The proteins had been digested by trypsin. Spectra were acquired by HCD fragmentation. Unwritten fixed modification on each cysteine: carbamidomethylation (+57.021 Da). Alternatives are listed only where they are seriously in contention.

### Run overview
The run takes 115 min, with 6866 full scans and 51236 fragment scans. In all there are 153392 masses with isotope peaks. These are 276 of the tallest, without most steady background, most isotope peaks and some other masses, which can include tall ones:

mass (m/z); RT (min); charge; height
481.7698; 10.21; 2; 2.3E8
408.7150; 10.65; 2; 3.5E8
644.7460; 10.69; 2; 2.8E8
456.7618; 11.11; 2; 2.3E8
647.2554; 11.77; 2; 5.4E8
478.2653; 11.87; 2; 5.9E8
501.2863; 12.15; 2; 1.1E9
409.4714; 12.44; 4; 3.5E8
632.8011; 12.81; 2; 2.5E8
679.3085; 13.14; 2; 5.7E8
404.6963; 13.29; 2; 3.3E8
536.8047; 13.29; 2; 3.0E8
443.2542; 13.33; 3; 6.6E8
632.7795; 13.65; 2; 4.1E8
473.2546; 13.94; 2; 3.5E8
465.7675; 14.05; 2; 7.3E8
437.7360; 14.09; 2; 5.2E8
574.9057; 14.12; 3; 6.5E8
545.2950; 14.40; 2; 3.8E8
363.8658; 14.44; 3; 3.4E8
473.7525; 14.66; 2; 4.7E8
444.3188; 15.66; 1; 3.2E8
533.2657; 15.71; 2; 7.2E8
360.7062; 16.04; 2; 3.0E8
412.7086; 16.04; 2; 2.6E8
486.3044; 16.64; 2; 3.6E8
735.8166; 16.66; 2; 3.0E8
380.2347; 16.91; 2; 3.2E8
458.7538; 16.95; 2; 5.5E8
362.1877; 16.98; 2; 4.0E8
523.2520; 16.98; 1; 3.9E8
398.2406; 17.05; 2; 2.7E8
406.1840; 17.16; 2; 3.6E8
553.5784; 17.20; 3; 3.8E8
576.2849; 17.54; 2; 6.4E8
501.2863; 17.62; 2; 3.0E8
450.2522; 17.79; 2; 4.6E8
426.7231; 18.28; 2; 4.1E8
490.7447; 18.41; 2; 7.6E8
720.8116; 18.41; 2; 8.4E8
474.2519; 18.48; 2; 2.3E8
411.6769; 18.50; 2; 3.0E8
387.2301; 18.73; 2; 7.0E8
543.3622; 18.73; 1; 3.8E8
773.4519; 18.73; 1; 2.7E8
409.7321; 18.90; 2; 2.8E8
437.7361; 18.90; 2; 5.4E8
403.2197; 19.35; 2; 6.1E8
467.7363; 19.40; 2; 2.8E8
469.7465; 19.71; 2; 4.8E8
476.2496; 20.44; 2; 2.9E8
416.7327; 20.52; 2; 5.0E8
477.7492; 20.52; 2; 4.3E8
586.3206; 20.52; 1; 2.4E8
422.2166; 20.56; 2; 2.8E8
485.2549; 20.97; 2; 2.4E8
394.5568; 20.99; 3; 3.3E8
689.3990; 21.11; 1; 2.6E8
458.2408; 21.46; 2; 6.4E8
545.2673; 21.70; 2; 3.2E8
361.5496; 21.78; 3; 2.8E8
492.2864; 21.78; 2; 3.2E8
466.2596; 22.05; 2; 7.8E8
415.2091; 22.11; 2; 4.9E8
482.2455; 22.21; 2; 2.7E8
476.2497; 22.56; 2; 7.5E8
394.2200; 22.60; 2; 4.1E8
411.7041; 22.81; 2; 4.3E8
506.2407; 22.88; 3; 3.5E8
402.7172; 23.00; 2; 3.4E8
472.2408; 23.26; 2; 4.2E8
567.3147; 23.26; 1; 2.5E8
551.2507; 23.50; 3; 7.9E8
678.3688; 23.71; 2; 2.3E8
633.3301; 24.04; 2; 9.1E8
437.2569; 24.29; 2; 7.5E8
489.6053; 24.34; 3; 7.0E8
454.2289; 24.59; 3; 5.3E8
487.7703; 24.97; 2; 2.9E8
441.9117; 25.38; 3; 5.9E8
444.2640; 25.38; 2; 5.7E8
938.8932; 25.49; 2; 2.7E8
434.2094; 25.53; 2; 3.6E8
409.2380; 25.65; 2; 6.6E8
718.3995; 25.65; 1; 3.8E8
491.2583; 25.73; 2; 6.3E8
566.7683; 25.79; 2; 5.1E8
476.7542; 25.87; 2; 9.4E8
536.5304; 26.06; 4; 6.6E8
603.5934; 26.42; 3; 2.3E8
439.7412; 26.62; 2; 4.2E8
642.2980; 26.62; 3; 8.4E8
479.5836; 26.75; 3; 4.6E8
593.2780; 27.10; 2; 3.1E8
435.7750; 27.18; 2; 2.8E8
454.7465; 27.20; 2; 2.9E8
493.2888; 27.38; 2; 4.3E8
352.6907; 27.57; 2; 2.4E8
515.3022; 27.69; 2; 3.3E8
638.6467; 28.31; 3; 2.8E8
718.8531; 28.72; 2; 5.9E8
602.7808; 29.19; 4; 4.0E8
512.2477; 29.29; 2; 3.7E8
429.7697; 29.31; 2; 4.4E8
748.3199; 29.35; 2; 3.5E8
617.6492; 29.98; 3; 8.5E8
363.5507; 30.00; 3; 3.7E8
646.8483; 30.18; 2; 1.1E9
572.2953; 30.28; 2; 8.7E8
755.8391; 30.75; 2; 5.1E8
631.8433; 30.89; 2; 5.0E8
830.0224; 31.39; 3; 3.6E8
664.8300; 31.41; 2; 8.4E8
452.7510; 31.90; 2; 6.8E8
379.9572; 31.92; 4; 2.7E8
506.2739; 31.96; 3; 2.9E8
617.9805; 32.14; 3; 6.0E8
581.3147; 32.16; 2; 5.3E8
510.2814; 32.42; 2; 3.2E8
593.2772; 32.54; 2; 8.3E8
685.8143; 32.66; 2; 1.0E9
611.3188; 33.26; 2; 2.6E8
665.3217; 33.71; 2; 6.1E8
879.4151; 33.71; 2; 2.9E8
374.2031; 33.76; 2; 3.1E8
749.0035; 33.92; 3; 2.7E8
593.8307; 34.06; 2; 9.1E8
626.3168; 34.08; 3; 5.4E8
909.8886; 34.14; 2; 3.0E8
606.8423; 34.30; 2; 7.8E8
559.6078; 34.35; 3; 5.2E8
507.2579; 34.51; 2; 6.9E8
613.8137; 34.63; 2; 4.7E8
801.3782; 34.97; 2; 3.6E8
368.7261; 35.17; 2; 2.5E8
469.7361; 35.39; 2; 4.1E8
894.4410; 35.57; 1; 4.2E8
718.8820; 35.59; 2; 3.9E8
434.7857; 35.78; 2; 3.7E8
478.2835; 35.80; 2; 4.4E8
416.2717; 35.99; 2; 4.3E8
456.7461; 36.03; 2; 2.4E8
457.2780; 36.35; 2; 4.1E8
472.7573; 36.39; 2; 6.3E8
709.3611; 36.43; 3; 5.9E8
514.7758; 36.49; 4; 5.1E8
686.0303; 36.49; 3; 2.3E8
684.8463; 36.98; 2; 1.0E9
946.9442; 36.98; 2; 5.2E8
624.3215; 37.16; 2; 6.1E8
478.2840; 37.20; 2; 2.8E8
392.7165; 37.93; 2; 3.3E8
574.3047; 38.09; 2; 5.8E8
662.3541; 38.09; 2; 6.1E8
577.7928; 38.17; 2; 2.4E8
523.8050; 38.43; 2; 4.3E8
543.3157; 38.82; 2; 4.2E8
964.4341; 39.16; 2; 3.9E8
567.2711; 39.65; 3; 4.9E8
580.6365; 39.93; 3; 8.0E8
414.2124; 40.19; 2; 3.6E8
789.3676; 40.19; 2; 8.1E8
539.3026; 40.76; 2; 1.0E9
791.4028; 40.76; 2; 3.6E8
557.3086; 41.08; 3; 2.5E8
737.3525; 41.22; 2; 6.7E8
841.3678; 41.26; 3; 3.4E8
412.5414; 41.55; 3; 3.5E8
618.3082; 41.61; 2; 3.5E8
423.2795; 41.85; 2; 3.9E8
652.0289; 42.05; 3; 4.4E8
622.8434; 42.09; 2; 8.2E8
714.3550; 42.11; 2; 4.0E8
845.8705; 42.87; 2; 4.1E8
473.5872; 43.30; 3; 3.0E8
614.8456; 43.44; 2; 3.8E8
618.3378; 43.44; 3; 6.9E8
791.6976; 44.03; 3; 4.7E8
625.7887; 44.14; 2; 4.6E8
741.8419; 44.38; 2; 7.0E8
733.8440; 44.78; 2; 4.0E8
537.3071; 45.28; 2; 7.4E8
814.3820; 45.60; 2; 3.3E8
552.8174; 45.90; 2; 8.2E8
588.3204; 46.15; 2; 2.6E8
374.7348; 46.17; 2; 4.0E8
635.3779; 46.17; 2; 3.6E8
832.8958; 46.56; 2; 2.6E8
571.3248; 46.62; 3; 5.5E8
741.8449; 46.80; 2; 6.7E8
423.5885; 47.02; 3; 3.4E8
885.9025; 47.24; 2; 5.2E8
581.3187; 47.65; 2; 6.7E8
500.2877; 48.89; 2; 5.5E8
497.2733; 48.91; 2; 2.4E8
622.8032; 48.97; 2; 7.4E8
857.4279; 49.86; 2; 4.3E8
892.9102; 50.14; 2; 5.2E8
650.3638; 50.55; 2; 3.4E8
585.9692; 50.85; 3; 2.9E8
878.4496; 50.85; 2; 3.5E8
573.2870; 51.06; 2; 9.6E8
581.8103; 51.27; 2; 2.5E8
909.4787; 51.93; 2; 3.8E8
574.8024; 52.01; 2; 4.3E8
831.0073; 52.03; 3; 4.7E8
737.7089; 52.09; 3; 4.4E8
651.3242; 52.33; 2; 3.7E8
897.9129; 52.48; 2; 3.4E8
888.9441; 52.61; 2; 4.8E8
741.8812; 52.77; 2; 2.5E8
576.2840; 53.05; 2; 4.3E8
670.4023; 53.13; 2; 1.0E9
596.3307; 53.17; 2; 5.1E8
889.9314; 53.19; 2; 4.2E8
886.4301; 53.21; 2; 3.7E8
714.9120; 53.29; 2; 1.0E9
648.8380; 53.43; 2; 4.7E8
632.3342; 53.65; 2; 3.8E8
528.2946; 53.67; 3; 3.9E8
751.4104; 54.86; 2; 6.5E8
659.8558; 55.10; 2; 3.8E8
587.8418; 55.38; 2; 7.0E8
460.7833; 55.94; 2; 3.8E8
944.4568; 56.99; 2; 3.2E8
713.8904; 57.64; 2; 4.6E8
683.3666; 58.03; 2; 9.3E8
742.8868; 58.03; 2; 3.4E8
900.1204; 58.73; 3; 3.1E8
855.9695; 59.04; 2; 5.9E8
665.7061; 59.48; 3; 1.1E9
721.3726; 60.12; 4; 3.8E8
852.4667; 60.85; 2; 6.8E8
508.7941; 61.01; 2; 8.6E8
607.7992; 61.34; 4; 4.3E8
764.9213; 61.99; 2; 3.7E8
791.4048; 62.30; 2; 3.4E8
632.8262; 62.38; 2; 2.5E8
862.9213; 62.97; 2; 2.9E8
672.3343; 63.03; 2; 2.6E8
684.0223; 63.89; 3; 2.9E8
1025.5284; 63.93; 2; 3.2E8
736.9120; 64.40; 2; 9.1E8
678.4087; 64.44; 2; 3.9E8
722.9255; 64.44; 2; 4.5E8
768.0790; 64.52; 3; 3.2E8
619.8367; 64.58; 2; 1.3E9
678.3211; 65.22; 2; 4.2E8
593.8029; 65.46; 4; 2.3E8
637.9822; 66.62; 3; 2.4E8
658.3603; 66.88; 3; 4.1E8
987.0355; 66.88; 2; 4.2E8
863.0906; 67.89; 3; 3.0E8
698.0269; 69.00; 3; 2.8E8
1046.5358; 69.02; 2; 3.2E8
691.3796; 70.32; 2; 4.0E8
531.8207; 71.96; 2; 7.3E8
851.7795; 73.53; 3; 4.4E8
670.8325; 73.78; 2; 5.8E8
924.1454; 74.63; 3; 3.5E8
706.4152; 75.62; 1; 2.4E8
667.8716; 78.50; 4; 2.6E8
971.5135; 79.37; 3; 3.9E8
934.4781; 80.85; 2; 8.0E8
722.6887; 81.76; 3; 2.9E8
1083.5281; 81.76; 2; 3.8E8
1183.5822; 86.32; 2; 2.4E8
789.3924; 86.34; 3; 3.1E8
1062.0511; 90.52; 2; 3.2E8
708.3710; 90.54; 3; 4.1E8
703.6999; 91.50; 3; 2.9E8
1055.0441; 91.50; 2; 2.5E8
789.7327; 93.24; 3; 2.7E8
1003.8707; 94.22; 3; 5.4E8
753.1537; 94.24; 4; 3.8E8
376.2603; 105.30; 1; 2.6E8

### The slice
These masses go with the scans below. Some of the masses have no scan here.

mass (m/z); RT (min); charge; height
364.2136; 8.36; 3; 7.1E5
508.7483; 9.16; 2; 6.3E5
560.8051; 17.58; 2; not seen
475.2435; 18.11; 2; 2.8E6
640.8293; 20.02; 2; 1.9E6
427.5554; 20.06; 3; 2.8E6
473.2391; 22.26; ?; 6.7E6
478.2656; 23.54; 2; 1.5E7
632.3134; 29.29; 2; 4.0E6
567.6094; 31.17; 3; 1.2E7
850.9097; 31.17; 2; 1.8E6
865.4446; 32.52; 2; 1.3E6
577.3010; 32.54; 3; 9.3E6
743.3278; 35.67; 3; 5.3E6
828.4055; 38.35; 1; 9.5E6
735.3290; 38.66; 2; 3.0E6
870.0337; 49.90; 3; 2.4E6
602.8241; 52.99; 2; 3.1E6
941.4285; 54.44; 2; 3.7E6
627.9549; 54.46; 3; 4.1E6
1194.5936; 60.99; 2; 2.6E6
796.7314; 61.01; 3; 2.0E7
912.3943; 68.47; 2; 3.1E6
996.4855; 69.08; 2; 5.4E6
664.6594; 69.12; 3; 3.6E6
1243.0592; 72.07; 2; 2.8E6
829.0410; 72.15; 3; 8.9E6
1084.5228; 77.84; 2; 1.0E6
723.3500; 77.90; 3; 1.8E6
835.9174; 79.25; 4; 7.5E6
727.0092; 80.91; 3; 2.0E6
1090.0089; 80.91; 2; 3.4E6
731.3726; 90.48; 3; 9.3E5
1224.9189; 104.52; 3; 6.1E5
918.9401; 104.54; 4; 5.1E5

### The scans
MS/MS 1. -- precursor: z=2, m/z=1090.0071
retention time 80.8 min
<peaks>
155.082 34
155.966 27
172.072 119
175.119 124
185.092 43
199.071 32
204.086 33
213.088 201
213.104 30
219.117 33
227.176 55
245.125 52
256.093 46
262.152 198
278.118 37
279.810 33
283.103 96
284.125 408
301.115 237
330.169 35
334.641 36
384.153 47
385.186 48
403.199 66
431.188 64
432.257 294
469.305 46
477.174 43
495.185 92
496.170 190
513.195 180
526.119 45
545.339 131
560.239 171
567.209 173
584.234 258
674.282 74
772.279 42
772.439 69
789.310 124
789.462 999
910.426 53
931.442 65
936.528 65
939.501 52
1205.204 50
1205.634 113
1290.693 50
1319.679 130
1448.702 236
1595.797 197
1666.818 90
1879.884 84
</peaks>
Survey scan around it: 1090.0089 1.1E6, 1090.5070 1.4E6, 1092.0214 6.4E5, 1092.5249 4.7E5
Labelled peaks:
175.119 → y1
262.152 → y2
432.257 → y4
545.339 → y5
789.462 → y7
936.528 → y8
1205.634 → y11
1319.679 → y12
1448.702 → y13
1595.797 → y14
1666.818 → y15
301.115 → b3
513.195 → b5
584.234 → b6
245.125 → y2-NH3
772.439 → y7-NH3
931.442 → y17-NH3++
283.103 → b3-H2O
495.185 → b5-H2O
496.170 → b5-NH3
567.209 → b6-NH3
155.082 → PG internal
172.072 → GN internal
185.092 → PD-CO internal
213.088 → PD internal
284.125 → PDA internal
384.153 → GNPD internal
560.239 → PDAFE internal
674.282 → PDAFEN internal
Best candidate: (ac)-SGNPDAFENDPGFPFLGISR
Conf.: 99%

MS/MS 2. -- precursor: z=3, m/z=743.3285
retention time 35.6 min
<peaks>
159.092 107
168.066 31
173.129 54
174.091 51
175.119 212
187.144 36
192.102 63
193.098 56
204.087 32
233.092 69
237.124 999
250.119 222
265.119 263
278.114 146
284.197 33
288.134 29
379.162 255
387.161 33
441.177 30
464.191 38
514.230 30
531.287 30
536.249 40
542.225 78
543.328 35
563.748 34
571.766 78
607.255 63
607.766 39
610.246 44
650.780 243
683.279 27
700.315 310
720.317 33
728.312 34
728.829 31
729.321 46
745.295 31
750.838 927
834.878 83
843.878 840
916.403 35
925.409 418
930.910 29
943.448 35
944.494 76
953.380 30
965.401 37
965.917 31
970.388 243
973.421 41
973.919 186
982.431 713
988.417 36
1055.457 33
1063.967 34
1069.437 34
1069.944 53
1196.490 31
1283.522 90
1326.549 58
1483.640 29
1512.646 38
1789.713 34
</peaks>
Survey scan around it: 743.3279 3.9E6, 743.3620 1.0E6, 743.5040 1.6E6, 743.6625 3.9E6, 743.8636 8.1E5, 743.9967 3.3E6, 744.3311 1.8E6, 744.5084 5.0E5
Labelled peaks:
175.119 → y1
387.161 → y3
970.388 → y8
563.748 → y9++
650.780 → y11++
700.315 → y12++
750.838 → y13++
843.878 → y14++
925.409 → y15++
982.431 → y16++
1063.967 → y17++
265.119 → b2
379.162 → b3
542.225 → b4
1196.490 → y10-NH3
1283.522 → y11-NH3
1483.640 → y13-NH3
834.878 → y14-H2O++
916.403 → y15-H2O++
973.421 → y16-H2O++
973.919 → y16-NH3++
1055.457 → y17-NH3++
237.124 → a2
514.230 → a4
250.119 → YN-CO internal
278.114 → YN internal
288.134 → WT internal
441.177 → YNY internal
464.191 → NYW internal
159.092 → imm(W)
Best candidate: TYNYWTVSSRPENNEN(-nh3)DR
Conf.: 35%
Next best: TYNYWTVSSRPEN(-nh3)NENDR, 15%; TYNYWTVSSRPENN(-nh3)ENDR, 15%
Same sequence; the site is what is uncertain.

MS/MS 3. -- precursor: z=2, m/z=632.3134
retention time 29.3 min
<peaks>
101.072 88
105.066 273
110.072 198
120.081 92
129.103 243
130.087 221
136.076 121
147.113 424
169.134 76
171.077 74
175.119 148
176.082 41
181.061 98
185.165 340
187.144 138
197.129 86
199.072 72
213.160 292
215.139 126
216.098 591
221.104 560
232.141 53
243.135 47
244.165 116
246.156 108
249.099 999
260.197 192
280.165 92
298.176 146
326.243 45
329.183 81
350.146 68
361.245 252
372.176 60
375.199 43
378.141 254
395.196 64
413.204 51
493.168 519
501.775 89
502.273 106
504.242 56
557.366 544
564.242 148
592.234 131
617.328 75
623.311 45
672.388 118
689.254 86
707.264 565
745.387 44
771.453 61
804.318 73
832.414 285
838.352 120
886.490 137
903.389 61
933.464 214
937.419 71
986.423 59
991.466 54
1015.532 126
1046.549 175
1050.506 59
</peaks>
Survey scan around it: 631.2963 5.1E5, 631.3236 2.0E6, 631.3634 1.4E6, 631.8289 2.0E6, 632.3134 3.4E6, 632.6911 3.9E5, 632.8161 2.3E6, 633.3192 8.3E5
Labelled peaks:
147.113 → y1
260.197 → y2
361.245 → y3
557.366 → y5
672.388 → y6
886.490 → y8
1015.532 → y9
249.099 → b2
378.141 → b3
493.168 → b4
592.234 → b5
707.264 → b6
804.318 → b7
903.389 → b8
129.103 → y1-H2O
130.087 → y1-NH3
689.254 → b6-H2O
986.423 → b9-H2O
221.104 → a2
350.146 → a3
564.242 → a5
623.311 → precursor-H2O++
169.134 → PV-CO internal
187.144 → TI-CO internal
197.129 → PV internal
215.139 → TI internal
280.165 → PVT-H2O internal
298.176 → PVT internal
413.204 → DPVT internal
101.072 → imm(Q)
110.072 → imm(H)
Best candidate: (pyro)-QHEDVDPVTIK
Conf.: 99%
Probable co-eluting peptide: SQLTSQLEEAR/2 at m/z 631.32, with y1 175.119, b2 216.098, y2 246.156, b3 329.183, y3 375.199, y4 504.242, y5 617.328, y6 745.387, y7 832.414, y8 933.464, y9 1046.549

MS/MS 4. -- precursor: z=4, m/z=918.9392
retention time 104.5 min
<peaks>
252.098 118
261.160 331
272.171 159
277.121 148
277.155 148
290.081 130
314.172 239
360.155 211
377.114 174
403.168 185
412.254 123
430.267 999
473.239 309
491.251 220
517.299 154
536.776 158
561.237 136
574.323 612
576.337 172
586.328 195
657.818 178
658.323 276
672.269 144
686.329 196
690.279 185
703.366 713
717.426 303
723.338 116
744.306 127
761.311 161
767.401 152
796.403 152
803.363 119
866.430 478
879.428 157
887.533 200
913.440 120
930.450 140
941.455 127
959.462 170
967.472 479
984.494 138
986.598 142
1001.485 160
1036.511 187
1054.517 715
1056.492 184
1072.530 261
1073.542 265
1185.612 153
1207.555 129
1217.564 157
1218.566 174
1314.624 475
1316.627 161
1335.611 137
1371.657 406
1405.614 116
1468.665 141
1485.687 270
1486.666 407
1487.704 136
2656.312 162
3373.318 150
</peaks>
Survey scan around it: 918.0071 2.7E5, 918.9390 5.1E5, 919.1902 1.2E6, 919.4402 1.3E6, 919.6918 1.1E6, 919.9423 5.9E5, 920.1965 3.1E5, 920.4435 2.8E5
Labelled peaks:
430.267 → y4
517.299 → y5
574.323 → y6
703.366 → y7
866.430 → y8
967.472 → y9
1054.517 → y10
1217.564 → y11
1314.624 → y12
657.818 → y12++
1371.657 → y13
686.329 → y13++
1485.687 → y14
261.160 → b2
491.251 → b4
767.401 → b6
930.450 → b7
1001.485 → b8
1072.530 → b9
1185.612 → b10
412.254 → y4-H2O
1036.511 → y10-H2O
1468.665 → y14-NH3
473.239 → b4-H2O
586.328 → b5-H2O
277.121 → FE internal
277.155 → IY internal
290.081 → CE internal
314.172 → ALE internal
377.114 → SCE internal
403.168 → CEL internal
658.323 → y12++ isotope
1073.542 → b9 isotope
1218.566 → y11 isotope
Best candidate: IFETIYYAALEASCELAELNGPYSTYEGSPVSK
Conf.: 99%

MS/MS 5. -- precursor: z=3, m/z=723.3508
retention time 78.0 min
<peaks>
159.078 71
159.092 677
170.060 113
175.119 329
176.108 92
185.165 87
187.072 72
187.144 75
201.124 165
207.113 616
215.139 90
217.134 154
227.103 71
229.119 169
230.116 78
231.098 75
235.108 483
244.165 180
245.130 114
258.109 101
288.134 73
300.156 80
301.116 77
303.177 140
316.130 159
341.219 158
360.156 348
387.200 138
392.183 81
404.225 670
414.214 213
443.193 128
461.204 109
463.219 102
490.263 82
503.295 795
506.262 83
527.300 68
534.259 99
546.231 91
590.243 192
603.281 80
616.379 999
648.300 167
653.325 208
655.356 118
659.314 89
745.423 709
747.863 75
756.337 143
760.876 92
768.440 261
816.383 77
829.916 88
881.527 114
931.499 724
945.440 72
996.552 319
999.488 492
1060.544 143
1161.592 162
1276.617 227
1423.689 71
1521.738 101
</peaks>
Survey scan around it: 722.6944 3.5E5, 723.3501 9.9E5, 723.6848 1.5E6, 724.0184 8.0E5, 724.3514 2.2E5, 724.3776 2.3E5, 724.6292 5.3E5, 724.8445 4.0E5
Labelled peaks:
175.119 → y1
303.177 → y2
404.225 → y3
503.295 → y4
616.379 → y5
745.423 → y6
931.499 → y7
1060.544 → y8
1161.592 → y9
1276.617 → y10
1423.689 → y11
760.876 → y12++
235.108 → b2
463.219 → b4
534.259 → b5
648.300 → b6
387.200 → y3-NH3
207.113 → a2
506.262 → a5
159.078 → DA-CO internal
187.072 → DA internal
201.124 → VT internal
217.134 → PF-CO internal
229.119 → ID internal
230.116 → TQ internal
231.098 → TE internal
245.130 → PF internal
288.134 → EW-CO internal
300.156 → IDA internal
301.116 → DAN internal
316.130 → EW internal
360.156 → PFD internal
392.183 → YID internal
461.204 → PFDT internal
590.243 → PFDTE internal
159.092 → imm(W)
Best candidate: AYIDANPFDTEWELVTQR
Conf.: 99%

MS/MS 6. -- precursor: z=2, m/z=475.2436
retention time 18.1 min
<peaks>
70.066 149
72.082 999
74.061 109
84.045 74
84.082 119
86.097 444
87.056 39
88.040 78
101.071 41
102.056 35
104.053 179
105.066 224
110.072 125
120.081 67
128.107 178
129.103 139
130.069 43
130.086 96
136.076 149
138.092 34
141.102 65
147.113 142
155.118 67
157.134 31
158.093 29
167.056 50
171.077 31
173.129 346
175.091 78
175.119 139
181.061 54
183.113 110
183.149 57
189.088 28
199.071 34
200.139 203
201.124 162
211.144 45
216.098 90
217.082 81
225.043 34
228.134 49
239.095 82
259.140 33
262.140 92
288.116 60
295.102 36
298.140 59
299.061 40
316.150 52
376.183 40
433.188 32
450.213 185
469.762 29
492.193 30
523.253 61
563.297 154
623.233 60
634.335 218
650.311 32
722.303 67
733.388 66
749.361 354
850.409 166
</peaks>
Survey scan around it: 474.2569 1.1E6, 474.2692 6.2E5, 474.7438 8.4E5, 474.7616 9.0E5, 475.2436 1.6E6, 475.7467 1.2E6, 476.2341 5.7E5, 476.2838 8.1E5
Labelled peaks:
175.119 → y1
563.297 → y4
749.361 → y6
201.124 → b2
158.093 → y1-NH3
183.113 → b2-H2O
173.129 → a2
84.045 → imm(E-H2O)
86.097 → imm(L/I)
101.071 → imm(Q)
102.056 → imm(E)
104.053 → imm(M)
Best candidate: SLGEQLM(ox)R
Conf.: 30%

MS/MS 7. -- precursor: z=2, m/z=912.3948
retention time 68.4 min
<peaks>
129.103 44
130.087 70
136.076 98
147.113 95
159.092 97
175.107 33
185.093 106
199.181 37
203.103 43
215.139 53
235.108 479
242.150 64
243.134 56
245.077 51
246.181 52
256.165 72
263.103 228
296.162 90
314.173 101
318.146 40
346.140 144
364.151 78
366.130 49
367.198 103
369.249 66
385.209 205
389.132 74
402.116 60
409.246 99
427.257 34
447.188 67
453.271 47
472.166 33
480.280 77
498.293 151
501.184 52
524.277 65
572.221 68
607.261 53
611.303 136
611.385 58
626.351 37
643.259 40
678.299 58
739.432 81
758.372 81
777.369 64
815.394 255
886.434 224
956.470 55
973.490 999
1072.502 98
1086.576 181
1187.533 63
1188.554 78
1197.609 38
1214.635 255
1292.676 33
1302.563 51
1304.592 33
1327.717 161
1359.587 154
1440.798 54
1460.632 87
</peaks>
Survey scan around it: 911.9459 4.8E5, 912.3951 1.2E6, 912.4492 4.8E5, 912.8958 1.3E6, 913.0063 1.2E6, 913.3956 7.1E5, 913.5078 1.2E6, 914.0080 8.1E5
Labelled peaks:
147.113 → y1
246.181 → y2
409.246 → y3
524.277 → y4
611.303 → y5
758.372 → y6
815.394 → y7
886.434 → y8
1072.502 → y9
1187.533 → y10
1302.563 → y11
1359.587 → y12
1460.632 → y13
263.103 → b2
364.151 → b3
129.103 → y1-H2O
130.087 → y1-NH3
346.140 → b3-H2O
447.188 → b4-H2O
235.108 → a2
366.130 → SDY internal
389.132 → TGDD internal
136.076 → imm(Y)
159.092 → imm(W)
Best candidate: DFTTGDDWAGFSDYVK
Conf.: 99%
Probable co-eluting peptide: EIAALLQIPVVAGTCNR/2 at m/z 913.01, with b2 243.134, b3 314.173, b4 385.209, b5 498.293, y5 607.261, y6 678.299, b7 739.432, y7 777.369, y9 973.490, y10 1086.576, y11 1214.635, y12 1327.717, y13 1440.798

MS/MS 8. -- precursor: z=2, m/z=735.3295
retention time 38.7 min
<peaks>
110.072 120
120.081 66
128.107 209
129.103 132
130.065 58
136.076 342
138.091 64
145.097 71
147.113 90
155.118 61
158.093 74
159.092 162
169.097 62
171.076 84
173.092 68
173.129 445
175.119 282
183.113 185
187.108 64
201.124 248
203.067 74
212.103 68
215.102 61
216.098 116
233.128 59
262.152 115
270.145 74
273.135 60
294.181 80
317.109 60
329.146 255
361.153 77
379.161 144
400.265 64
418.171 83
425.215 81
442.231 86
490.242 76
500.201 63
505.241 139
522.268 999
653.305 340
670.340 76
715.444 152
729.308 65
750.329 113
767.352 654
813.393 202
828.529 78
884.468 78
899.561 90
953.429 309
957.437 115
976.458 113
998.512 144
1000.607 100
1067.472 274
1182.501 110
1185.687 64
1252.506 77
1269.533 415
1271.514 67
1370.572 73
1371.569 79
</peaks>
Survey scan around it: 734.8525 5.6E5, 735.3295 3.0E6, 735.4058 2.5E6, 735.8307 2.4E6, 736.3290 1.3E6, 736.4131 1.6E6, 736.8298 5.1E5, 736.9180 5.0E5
Labelled peaks:
175.119 → y1
262.152 → y2
425.215 → y3
522.268 → y4
653.305 → y5
767.352 → y6
953.429 → y7
1067.472 → y8
1182.501 → y9
1269.533 → y10
1370.572 → y11
201.124 → b2
158.093 → y1-NH3
505.241 → y4-NH3
750.329 → y6-NH3
1252.506 → y10-NH3
183.113 → b2-H2O
270.145 → b3-H2O
500.201 → b5-NH3
173.129 → a2
203.067 → SD internal
317.109 → SDN internal
136.076 → imm(Y)
159.092 → imm(W)
1371.569 → y11 isotope
Best candidate: VTSDNWNMPYSR
Conf.: 99%
Probable co-eluting peptide: NTYIYPPEPSMR/2 at m/z 734.36, with b2 216.098, b3 379.161, y4 490.242, y7 813.393, y8 976.458

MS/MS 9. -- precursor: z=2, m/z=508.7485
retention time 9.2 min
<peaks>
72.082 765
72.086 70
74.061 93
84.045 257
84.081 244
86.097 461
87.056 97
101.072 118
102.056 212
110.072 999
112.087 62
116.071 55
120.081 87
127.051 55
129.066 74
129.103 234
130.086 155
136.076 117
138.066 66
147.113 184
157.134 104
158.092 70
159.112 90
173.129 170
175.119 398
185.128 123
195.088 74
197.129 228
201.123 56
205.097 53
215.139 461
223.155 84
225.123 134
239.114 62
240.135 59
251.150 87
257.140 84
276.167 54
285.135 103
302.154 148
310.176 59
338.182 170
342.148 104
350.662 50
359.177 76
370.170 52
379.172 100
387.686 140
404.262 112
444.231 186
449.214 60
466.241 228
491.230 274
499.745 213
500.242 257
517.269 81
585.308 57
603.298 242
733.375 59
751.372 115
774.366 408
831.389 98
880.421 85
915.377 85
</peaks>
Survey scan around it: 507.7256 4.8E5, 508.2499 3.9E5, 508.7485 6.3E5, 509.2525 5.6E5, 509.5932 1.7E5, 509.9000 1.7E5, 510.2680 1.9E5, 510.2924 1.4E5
Labelled peaks:
175.119 → y1
338.182 → y2
466.241 → y3
603.298 → y4
302.154 → y4++
359.177 → y5++
774.366 → y6
387.686 → y6++
444.231 → y7++
158.092 → y1-NH3
449.214 → y3-NH3
350.662 → y5-NH3++
379.172 → y6-NH3++
225.123 → b2-H2O
102.056 → a1
215.139 → a2
499.745 → precursor-H2O++
500.242 → precursor-NH3++
84.045 → imm(E-H2O)
86.097 → imm(L/I)
87.056 → imm(N)
101.072 → imm(Q)
110.072 → imm(H)
112.087 → imm(R-NH3)
136.076 → imm(Y)
Best candidate: ELGNHQYR
Conf.: 99%

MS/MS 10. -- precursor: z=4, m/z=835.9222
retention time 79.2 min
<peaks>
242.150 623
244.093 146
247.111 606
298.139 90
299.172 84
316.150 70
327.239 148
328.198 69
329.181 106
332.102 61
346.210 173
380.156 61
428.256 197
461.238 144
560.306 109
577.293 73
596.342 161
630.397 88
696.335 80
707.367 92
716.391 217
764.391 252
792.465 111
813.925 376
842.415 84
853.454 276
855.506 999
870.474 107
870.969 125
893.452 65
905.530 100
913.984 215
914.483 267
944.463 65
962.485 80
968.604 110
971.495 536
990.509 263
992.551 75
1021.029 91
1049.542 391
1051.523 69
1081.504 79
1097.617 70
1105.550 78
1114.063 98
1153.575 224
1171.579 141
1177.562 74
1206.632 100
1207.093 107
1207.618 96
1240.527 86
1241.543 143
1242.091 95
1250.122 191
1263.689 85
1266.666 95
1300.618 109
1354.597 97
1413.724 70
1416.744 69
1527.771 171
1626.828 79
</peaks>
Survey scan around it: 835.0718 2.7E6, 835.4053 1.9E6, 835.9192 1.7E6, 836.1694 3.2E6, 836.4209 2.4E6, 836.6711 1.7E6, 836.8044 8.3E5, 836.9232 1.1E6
Labelled peaks:
346.210 → y3
461.238 → y4
560.306 → y5
716.391 → y7
853.454 → y8
990.509 → y9
1153.575 → y10
577.293 → y10++
1266.666 → y11
1413.724 → y12
707.367 → y12++
1527.771 → y13
764.391 → y13++
1626.828 → y14
813.925 → y14++
870.474 → y15++
913.984 → y16++
971.495 → y17++
1021.029 → y18++
1049.542 → y19++
1114.063 → y20++
1250.122 → y23++
242.150 → b3
842.415 → b9
328.198 → y3-H2O
329.181 → y3-NH3
962.485 → y17-H2O++
1105.550 → y20-NH3++
244.093 → NE internal
298.139 → DSL-H2O internal
316.150 → DSL internal
332.102 → NGC internal
870.969 → y15++ isotope
914.483 → y16++ isotope
Best candidate: GLAIGNGCVSANEGVDSLVNFLYHHGVVDQAK
Conf.: 90%

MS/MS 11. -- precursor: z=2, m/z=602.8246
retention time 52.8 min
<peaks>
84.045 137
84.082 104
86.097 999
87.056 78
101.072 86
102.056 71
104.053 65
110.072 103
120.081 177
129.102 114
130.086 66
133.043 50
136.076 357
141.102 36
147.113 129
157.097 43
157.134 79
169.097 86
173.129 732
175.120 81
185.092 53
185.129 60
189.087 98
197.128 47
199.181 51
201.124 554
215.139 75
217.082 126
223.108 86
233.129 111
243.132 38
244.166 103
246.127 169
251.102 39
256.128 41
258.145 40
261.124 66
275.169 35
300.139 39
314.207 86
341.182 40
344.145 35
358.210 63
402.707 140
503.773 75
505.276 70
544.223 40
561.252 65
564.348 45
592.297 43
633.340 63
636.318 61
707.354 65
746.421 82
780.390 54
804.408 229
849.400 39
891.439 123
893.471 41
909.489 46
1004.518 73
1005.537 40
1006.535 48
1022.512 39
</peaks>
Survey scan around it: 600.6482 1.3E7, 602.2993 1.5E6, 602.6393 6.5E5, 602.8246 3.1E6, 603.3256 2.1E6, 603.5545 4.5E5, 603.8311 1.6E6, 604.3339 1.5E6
Labelled peaks:
175.120 → y1
564.348 → y4
251.102 → b2
223.108 → a2
86.097 → imm(L/I)
87.056 → imm(N)
136.076 → imm(Y)
Best candidate: YSYNLLIYR
Conf.: 50%
Next best: TPMSALVFPNK, 10%
The fragments do not clearly separate these candidates.

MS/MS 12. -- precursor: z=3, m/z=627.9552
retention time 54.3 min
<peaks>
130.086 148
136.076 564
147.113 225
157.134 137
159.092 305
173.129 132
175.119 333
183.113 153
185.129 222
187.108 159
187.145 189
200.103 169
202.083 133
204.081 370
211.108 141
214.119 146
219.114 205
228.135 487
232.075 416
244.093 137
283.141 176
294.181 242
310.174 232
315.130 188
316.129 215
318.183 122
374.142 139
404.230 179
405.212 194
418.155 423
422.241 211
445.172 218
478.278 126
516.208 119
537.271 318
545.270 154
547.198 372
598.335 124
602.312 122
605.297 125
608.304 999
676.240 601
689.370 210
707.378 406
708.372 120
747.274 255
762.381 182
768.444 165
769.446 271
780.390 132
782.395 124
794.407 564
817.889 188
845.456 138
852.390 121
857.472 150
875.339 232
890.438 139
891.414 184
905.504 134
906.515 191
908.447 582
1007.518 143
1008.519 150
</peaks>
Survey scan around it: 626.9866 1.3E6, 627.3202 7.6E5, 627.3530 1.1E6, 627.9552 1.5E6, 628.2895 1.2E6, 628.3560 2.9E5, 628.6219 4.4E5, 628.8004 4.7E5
Labelled peaks:
147.113 → y1
294.181 → y2
422.241 → y3
537.271 → y4
608.304 → y5
707.378 → y6
794.407 → y7
908.447 → y8
1007.518 → y9
232.075 → b2
418.155 → b3
547.198 → b4
676.240 → b5
747.274 → b6
875.339 → b7
130.086 → y1-NH3
404.230 → y3-H2O
405.212 → y3-NH3
689.370 → y6-H2O
890.438 → y8-H2O
891.414 → y8-NH3
204.081 → a2
187.108 → SV internal
200.103 → AQ internal
202.083 → NS internal
214.119 → VN internal
228.135 → QV internal
244.093 → DQ internal
315.130 → ADQ internal
316.129 → WE internal
445.172 → WEE internal
516.208 → AWEE internal
159.092 → imm(W)
1008.519 → y9 isotope
Best candidate: CAWEEAQVNSVADQFK
Conf.: 99%

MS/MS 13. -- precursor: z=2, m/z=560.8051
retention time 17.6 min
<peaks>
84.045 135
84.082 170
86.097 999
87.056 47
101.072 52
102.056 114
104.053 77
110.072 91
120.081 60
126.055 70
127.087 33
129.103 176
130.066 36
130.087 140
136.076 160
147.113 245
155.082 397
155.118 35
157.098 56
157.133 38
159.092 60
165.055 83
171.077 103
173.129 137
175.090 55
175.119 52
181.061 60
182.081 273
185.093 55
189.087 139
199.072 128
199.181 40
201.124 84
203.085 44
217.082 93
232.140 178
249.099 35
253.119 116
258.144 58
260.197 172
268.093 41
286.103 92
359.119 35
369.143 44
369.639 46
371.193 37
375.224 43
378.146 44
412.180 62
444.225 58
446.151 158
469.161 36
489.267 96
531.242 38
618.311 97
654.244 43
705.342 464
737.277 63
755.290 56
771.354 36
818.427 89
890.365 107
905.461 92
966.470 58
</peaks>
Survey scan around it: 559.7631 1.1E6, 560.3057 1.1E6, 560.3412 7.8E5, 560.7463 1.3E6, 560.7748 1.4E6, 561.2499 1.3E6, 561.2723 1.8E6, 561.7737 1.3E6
Labelled peaks: none
Best candidate: unknown

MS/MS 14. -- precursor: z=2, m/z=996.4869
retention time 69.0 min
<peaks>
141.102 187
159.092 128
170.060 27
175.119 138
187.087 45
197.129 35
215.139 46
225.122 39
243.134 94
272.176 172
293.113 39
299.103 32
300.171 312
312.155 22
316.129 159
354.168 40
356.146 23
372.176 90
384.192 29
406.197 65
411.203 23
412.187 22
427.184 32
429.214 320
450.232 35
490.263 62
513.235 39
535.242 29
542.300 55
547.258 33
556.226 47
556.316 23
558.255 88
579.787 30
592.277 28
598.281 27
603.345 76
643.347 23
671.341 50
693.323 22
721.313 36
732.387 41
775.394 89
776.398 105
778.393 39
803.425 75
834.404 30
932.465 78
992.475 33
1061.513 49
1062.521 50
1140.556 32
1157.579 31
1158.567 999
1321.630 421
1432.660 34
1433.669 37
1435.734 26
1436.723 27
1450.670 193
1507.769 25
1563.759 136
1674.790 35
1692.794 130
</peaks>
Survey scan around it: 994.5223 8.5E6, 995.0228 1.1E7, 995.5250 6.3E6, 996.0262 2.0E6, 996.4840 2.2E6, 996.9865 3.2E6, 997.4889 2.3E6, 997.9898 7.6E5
Labelled peaks:
175.119 → y1
490.263 → y4
603.345 → y5
732.387 → y6
803.425 → y7
932.465 → y8
1061.513 → y9
1158.567 → y10
579.787 → y10++
1321.630 → y11
1450.670 → y12
1563.759 → y13
1692.794 → y14
300.171 → b2
429.214 → b3
542.300 → b4
671.341 → b5
834.404 → b6
1140.556 → y10-H2O
1432.660 → y12-H2O
1674.790 → y14-H2O
411.203 → b3-H2O
272.176 → a2
643.347 → a5
215.139 → EL-CO internal
225.122 → EL-H2O internal
243.134 → EL internal
293.113 → EY internal
316.129 → WE internal
354.168 → ELE-H2O internal
356.146 → PEE internal
372.176 → ELE internal
406.197 → LEY internal
427.184 → PEEA internal
535.242 → ELEY internal
556.226 → PEEAE internal
558.255 → WELE internal
159.092 → imm(W)
1062.521 → y9 isotope
1433.669 → y12-H2O isotope
Best candidate: IWELEYPEEAEISLDR
Conf.: 99%

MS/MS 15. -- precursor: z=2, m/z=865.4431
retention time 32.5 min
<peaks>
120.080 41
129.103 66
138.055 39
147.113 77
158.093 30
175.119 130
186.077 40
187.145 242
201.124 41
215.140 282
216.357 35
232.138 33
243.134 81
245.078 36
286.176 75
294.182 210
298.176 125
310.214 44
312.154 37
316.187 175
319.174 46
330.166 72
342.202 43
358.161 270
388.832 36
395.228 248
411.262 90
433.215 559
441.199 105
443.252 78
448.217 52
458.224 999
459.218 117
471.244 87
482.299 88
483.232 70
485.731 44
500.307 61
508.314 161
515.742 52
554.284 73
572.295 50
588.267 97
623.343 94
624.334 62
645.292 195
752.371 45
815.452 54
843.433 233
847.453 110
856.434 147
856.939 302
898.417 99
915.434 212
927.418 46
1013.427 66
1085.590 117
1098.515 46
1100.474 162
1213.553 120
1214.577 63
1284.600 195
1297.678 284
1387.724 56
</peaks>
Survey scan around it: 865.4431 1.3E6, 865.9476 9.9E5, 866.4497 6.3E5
Labelled peaks:
175.119 → y1
232.138 → y2
319.174 → y3
433.215 → y4
645.292 → y6
915.434 → y9
458.224 → y9++
515.742 → y10++
215.140 → b2
316.187 → b3
500.307 → b5
815.452 → b8
1085.590 → b11
1297.678 → b13
158.093 → y1-NH3
898.417 → y9-NH3
1013.427 → y10-NH3
1100.474 → y11-NH3
1213.553 → y12-NH3
1284.600 → y13-NH3
298.176 → b3-H2O
411.262 → b4-H2O
482.299 → b5-H2O
187.145 → a2
856.434 → precursor-H2O++
856.939 → precursor-NH3++
201.124 → LS internal
286.176 → TIA internal
483.232 → RPDN internal
Best candidate: TLTIALSDGGRPDNSGR
Conf.: 90%

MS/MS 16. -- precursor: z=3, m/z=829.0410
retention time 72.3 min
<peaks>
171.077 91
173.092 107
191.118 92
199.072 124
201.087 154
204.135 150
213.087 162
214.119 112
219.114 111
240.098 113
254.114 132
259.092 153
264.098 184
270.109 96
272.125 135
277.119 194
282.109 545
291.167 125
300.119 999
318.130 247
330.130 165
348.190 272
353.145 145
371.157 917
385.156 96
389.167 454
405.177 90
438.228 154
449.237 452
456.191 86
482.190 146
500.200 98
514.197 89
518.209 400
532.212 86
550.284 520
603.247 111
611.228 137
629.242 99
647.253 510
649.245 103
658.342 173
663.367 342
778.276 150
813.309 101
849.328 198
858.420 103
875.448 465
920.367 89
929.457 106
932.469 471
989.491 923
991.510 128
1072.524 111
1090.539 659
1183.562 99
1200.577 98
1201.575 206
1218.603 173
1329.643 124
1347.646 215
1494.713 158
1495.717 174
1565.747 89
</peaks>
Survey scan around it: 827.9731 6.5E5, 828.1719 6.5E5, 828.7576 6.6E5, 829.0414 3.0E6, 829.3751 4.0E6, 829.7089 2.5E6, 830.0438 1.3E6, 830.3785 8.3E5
Labelled peaks:
204.135 → y2
291.167 → y3
348.190 → y4
449.237 → y5
550.284 → y6
663.367 → y7
875.448 → y9
438.228 → y9++
932.469 → y10
989.491 → y11
1090.539 → y12
1218.603 → y13
1347.646 → y14
1494.713 → y15
1565.747 → y16
318.130 → b3
389.167 → b4
518.209 → b5
647.253 → b6
849.328 → b8
920.367 → b9
858.420 → y9-NH3
1072.524 → y12-H2O
1200.577 → y13-H2O
1201.575 → y13-NH3
199.072 → b2-H2O
300.119 → b3-H2O
371.157 → b4-H2O
500.200 → b5-H2O
629.242 → b6-H2O
173.092 → TA internal
191.118 → AF-CO internal
201.087 → AE internal
213.087 → PD internal
214.119 → AAA internal
219.114 → AF internal
259.092 → EE internal
270.109 → GPD internal
277.119 → FE internal
330.130 → AEE internal
405.177 → FEQ internal
1495.717 → y15 isotope
Best candidate: (ac)-SSTAEEMAAAFEQTGGPDLTTGSGK
Conf.: 99%

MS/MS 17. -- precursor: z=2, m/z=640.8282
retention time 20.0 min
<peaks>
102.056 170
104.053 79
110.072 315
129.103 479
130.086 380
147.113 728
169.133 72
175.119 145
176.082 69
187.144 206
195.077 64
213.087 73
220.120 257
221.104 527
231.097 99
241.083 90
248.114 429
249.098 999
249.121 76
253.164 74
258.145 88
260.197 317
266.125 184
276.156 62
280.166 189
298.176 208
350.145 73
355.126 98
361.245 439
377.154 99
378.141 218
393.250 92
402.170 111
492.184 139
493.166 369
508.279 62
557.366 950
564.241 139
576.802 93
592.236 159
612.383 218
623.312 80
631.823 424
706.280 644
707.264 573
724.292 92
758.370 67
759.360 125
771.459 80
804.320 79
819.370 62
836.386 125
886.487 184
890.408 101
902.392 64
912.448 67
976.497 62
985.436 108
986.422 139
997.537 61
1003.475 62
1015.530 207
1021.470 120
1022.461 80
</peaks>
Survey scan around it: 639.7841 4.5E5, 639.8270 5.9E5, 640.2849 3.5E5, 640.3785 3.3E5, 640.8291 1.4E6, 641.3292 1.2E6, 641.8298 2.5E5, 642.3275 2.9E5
Against scan 3, this peptide measures about 17.03 Da heavier. Shared peaks include that scan's y1, y2, y3, y5, y8 and y9. Moved by the same mass: scan 3's b2 to 266.125, b6 to 724.292.
Labelled peaks:
147.113 → y1
260.197 → y2
361.245 → y3
557.366 → y5
771.459 → y7
886.487 → y8
1015.530 → y9
576.802 → y10++
266.125 → b2
724.292 → b6
1021.470 → b9
129.103 → y1-H2O
130.086 → y1-NH3
248.114 → b2-H2O
249.098 → b2-NH3
377.154 → b3-H2O
378.141 → b3-NH3
492.184 → b4-H2O
493.166 → b4-NH3
592.236 → b5-NH3
706.280 → b6-H2O
707.264 → b6-NH3
804.320 → b7-NH3
402.170 → b7-H2O++
902.392 → b8-H2O
631.823 → precursor-H2O++
213.087 → DP internal
280.166 → PVT-H2O internal
298.176 → PVT internal
102.056 → imm(E)
110.072 → imm(H)
Best candidate: QHEDVDPVTIK
Conf.: 99%

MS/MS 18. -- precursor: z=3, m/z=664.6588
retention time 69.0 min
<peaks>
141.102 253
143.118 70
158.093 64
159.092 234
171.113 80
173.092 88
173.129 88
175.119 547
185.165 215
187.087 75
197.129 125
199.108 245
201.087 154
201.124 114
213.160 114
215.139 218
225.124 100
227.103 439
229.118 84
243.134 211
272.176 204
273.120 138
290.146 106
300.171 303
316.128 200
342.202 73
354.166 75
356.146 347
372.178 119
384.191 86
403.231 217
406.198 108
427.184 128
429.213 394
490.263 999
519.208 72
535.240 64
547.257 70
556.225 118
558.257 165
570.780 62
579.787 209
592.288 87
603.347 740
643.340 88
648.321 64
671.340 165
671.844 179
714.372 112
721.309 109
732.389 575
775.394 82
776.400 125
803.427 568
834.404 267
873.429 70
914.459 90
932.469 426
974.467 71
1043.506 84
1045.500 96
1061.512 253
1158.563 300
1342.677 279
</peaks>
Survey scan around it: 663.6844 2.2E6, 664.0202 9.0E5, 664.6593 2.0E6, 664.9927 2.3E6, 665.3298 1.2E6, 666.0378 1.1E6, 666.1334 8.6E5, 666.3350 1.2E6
The same neutral mass as scan 14, at another charge and at about the same time. The peaks in common include scan 14's y4, y5, y6, y7, y8, y9, y10 and y10++.
Labelled peaks:
175.119 → y1
290.146 → y2
403.231 → y3
490.263 → y4
603.347 → y5
732.389 → y6
803.427 → y7
932.469 → y8
1061.512 → y9
1158.563 → y10
579.787 → y10++
300.171 → b2
429.213 → b3
671.340 → b5
834.404 → b6
158.093 → y1-NH3
273.120 → y2-NH3
714.372 → y6-H2O
914.459 → y8-H2O
1043.506 → y9-H2O
570.780 → y10-H2O++
272.176 → a2
173.092 → EA-CO internal
173.129 → IS-CO internal
199.108 → PE-CO internal
201.087 → EA internal
201.124 → IS internal
215.139 → EL-CO internal
225.124 → EL-H2O internal
227.103 → PE internal
229.118 → LD internal
243.134 → EL internal
316.128 → WE internal
354.166 → ELE-H2O internal
356.146 → PEE internal
372.178 → ELE internal
406.198 → LEY internal
427.184 → PEEA internal
519.208 → EYPE internal
535.240 → ELEY internal
556.225 → PEEAE internal
558.257 → WELE internal
159.092 → imm(W)
Best candidate: IWELEYPEEAEISLDR
Conf.: 99%

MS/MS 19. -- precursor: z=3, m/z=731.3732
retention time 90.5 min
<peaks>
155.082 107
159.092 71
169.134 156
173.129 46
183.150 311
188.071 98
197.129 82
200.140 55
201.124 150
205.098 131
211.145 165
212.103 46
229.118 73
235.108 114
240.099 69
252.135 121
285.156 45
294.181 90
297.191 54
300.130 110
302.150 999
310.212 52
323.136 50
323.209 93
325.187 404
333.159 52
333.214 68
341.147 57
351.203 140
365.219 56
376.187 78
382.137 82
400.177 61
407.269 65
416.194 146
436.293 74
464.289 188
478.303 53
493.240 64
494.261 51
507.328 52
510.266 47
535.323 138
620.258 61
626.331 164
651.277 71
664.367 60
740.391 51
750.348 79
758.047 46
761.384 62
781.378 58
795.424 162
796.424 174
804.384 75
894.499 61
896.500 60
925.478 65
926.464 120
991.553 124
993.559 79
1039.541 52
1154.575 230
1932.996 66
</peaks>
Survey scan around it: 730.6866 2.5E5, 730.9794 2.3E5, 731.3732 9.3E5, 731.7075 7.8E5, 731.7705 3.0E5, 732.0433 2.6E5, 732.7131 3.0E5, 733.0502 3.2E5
Labelled peaks:
205.098 → y1
302.150 → y2
416.194 → y3
626.331 → y5
155.082 → b2
252.135 → b3
351.203 → b4
464.289 → b5
535.323 → b6
664.367 → b7
926.464 → b9
1039.541 → b10
1154.575 → b11
761.384 → b8-H2O
323.209 → a4
436.293 → a5
507.328 → a6
285.156 → ING internal
294.181 → PPV internal
300.130 → NGQ internal
310.212 → PVL internal
325.187 → PIN internal
376.187 → DFL internal
407.269 → PPVL internal
478.303 → PPVLA internal
159.092 → imm(W)
Best candidate: GPPVLAEDFLDINGQPINPW
Conf.: 99%

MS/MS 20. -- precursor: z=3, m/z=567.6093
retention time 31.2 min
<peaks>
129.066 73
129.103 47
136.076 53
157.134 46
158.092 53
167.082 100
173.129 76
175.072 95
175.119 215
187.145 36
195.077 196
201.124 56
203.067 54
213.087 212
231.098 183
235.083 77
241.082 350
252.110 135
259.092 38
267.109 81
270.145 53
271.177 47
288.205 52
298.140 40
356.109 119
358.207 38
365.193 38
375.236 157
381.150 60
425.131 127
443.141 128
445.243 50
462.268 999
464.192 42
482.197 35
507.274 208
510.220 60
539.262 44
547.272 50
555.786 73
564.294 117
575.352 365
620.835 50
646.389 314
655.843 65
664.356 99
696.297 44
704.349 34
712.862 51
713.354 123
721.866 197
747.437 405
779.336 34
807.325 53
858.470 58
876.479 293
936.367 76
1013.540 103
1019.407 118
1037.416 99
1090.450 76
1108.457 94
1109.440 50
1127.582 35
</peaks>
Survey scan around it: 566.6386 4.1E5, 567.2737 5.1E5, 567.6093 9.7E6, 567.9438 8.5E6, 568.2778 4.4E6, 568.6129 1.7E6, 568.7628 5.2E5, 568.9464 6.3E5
Labelled peaks:
175.119 → y1
288.205 → y2
375.236 → y3
462.268 → y4
575.352 → y5
646.389 → y6
747.437 → y7
876.479 → y8
1013.540 → y9
507.274 → y9++
1127.582 → y10
564.294 → y10++
620.835 → y11++
664.356 → y12++
721.866 → y13++
259.092 → b2
158.092 → y1-NH3
271.177 → y2-NH3
358.207 → y3-NH3
445.243 → y4-NH3
858.470 → y8-H2O
555.786 → y10-NH3++
655.843 → y12-NH3++
712.862 → y13-H2O++
713.354 → y13-NH3++
241.082 → b2-H2O
356.109 → b3-H2O
443.141 → b4-H2O
807.325 → b7-H2O
936.367 → b8-H2O
1037.416 → b9-H2O
1108.457 → b10-H2O
1109.440 → b10-NH3
231.098 → a2
173.129 → SL-CO internal
175.072 → SS internal
201.124 → SL internal
203.067 → DS internal
252.110 → NH internal
267.109 → HE internal
365.193 → LNH internal
381.150 → NHE internal
482.197 → NHET internal
Best candidate: EEDSLNHETAISSLR
Conf.: 99%

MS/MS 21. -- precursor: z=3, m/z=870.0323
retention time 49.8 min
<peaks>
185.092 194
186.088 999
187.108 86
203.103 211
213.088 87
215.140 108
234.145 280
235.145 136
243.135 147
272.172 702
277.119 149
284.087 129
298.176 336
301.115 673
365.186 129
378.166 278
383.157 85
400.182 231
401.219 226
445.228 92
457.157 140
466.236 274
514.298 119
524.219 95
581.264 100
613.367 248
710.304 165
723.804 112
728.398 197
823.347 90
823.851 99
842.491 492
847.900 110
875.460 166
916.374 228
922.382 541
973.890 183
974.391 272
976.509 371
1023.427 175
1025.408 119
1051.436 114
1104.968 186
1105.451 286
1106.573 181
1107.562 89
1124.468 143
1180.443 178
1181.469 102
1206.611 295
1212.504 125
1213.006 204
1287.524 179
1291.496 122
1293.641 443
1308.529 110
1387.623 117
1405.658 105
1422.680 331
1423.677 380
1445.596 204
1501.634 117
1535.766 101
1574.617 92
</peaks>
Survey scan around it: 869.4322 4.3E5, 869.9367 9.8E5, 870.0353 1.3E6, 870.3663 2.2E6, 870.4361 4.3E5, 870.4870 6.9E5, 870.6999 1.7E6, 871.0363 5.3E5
Labelled peaks:
234.145 → y2
365.186 → y3
466.236 → y4
581.264 → y5
710.304 → y6
922.382 → y8
1051.436 → y9
1308.529 → y11
1445.596 → y12
1574.617 → y13
823.347 → y14++
916.374 → y15++
973.890 → y16++
1023.427 → y17++
1104.968 → y18++
186.088 → b2
301.115 → b3
400.182 → b4
1291.496 → y11-NH3
284.087 → b3-NH3
383.157 → b4-NH3
378.166 → DVY internal
457.157 → PDED internal
823.851 → y14++ isotope
974.391 → y16++ isotope
Best candidate: NADVYVDWAEHQEEPDEDTMSK
Conf.: 99%

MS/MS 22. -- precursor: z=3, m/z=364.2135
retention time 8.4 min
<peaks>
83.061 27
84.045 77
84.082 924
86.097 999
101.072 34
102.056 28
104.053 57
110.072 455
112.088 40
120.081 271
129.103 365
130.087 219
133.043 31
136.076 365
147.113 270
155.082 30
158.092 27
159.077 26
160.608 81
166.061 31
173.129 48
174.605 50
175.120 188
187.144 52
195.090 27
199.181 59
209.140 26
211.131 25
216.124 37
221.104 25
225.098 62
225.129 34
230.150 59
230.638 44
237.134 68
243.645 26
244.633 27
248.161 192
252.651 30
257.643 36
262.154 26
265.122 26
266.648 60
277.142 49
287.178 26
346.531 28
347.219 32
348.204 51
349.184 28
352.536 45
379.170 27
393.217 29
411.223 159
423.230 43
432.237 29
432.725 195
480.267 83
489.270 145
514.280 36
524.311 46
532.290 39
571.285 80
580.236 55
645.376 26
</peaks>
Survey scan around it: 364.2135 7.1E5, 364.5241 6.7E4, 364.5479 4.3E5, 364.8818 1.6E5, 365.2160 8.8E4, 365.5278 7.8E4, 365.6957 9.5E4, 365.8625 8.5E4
Labelled peaks:
147.113 → y1
248.161 → y2
411.223 → y3
524.311 → y4
432.237 → y7++
129.103 → y1-H2O
130.087 → y1-NH3
230.150 → y2-H2O
393.217 → y3-H2O
423.230 → y7-H2O++
347.219 → b3-H2O
348.204 → b3-NH3
174.605 → b3-NH3++
225.129 → b4-NH3++
209.140 → VH-CO internal
237.134 → VH internal
84.082 → imm(K-NH3)
86.097 → imm(L/I)
110.072 → imm(H)
136.076 → imm(Y)
Best candidate: KVHTTIYTK
Conf.: 99%

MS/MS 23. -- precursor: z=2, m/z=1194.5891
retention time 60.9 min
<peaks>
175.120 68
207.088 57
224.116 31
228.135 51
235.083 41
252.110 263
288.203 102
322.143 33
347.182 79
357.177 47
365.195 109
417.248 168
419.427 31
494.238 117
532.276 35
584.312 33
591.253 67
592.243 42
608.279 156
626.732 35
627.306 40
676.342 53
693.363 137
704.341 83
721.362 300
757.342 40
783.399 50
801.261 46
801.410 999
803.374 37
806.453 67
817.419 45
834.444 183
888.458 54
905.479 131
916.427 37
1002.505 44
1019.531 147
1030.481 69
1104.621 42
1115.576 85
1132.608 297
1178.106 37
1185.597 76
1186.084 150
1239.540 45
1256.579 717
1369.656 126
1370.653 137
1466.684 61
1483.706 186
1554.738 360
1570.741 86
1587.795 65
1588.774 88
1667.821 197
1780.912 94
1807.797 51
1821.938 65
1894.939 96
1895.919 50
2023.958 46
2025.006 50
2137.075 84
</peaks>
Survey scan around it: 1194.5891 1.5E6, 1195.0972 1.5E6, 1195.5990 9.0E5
Labelled peaks:
175.120 → y1
288.203 → y2
417.248 → y3
532.276 → y4
801.410 → y7
916.427 → y8
1030.481 → y9
1256.579 → y11
1369.656 → y12
1483.706 → y13
1554.738 → y14
1667.821 → y15
1780.912 → y16
1894.939 → y17
2023.958 → y18
2137.075 → y19
252.110 → b2
365.195 → b3
494.238 → b4
608.279 → b5
721.362 → b6
834.444 → b7
905.479 → b8
1019.531 → b9
1132.608 → b10
1587.795 → b14
783.399 → y7-H2O
1239.540 → y11-NH3
676.342 → y12-H2O++
1466.684 → y13-NH3
235.083 → b2-NH3
347.182 → b3-H2O
591.253 → b5-NH3
704.341 → b6-NH3
817.419 → b7-NH3
888.458 → b8-NH3
1002.505 → b9-NH3
1115.576 → b10-NH3
1570.741 → b14-NH3
224.116 → a2
693.363 → a6
806.453 → a7
1104.621 → a10
1185.597 → precursor-H2O++
1186.084 → precursor-NH3++
228.135 → NL internal
357.177 → NLE internal
1370.653 → y12 isotope
Best candidate: HNLENLLANLPENDPTADELR
Conf.: 90%

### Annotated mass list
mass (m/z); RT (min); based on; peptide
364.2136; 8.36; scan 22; KVHTTIYTK
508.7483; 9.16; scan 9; ELGNHQYR
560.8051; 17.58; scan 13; unknown
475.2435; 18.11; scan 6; SLGEQLM(ox)R (only a guess)
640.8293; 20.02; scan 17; QHEDVDPVTIK
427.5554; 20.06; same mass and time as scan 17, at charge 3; QHEDVDPVTIK
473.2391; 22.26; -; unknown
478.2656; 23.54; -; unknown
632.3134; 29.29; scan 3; (pyro)-QHEDVDPVTIK
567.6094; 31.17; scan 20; EEDSLNHETAISSLR
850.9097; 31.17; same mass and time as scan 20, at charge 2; EEDSLNHETAISSLR
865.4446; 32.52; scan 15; TLTIALSDGGRPDNSGR
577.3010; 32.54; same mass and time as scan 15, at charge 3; TLTIALSDGGRPDNSGR
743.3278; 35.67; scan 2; TYNYWTVSSRPENNEN(-nh3)DR (only a guess)
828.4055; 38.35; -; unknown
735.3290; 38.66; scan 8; VTSDNWNMPYSR
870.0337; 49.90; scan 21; NADVYVDWAEHQEEPDEDTMSK
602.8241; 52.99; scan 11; YSYNLLIYR (only a guess)
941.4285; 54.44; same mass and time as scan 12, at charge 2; CAWEEAQVNSVADQFK
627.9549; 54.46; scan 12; CAWEEAQVNSVADQFK
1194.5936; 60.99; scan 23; HNLENLLANLPENDPTADELR
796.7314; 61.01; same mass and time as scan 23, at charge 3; HNLENLLANLPENDPTADELR
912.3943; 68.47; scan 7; DFTTGDDWAGFSDYVK
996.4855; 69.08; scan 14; IWELEYPEEAEISLDR
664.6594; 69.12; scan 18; IWELEYPEEAEISLDR
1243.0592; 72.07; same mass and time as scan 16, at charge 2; (ac)-SSTAEEMAAAFEQTGGPDLTTGSGK
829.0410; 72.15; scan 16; (ac)-SSTAEEMAAAFEQTGGPDLTTGSGK
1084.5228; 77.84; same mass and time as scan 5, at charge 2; AYIDANPFDTEWELVTQR
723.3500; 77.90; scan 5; AYIDANPFDTEWELVTQR
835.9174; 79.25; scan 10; GLAIGNGCVSANEGVDSLVNFLYHHGVVDQAK
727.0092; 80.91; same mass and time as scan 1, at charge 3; (ac)-SGNPDAFENDPGFPFLGISR
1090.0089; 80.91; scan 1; (ac)-SGNPDAFENDPGFPFLGISR
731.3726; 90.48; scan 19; GPPVLAEDFLDINGQPINPW
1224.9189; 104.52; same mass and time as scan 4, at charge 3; IFETIYYAALEASCELAELNGPYSTYEGSPVSK
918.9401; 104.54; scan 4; IFETIYYAALEASCELAELNGPYSTYEGSPVSK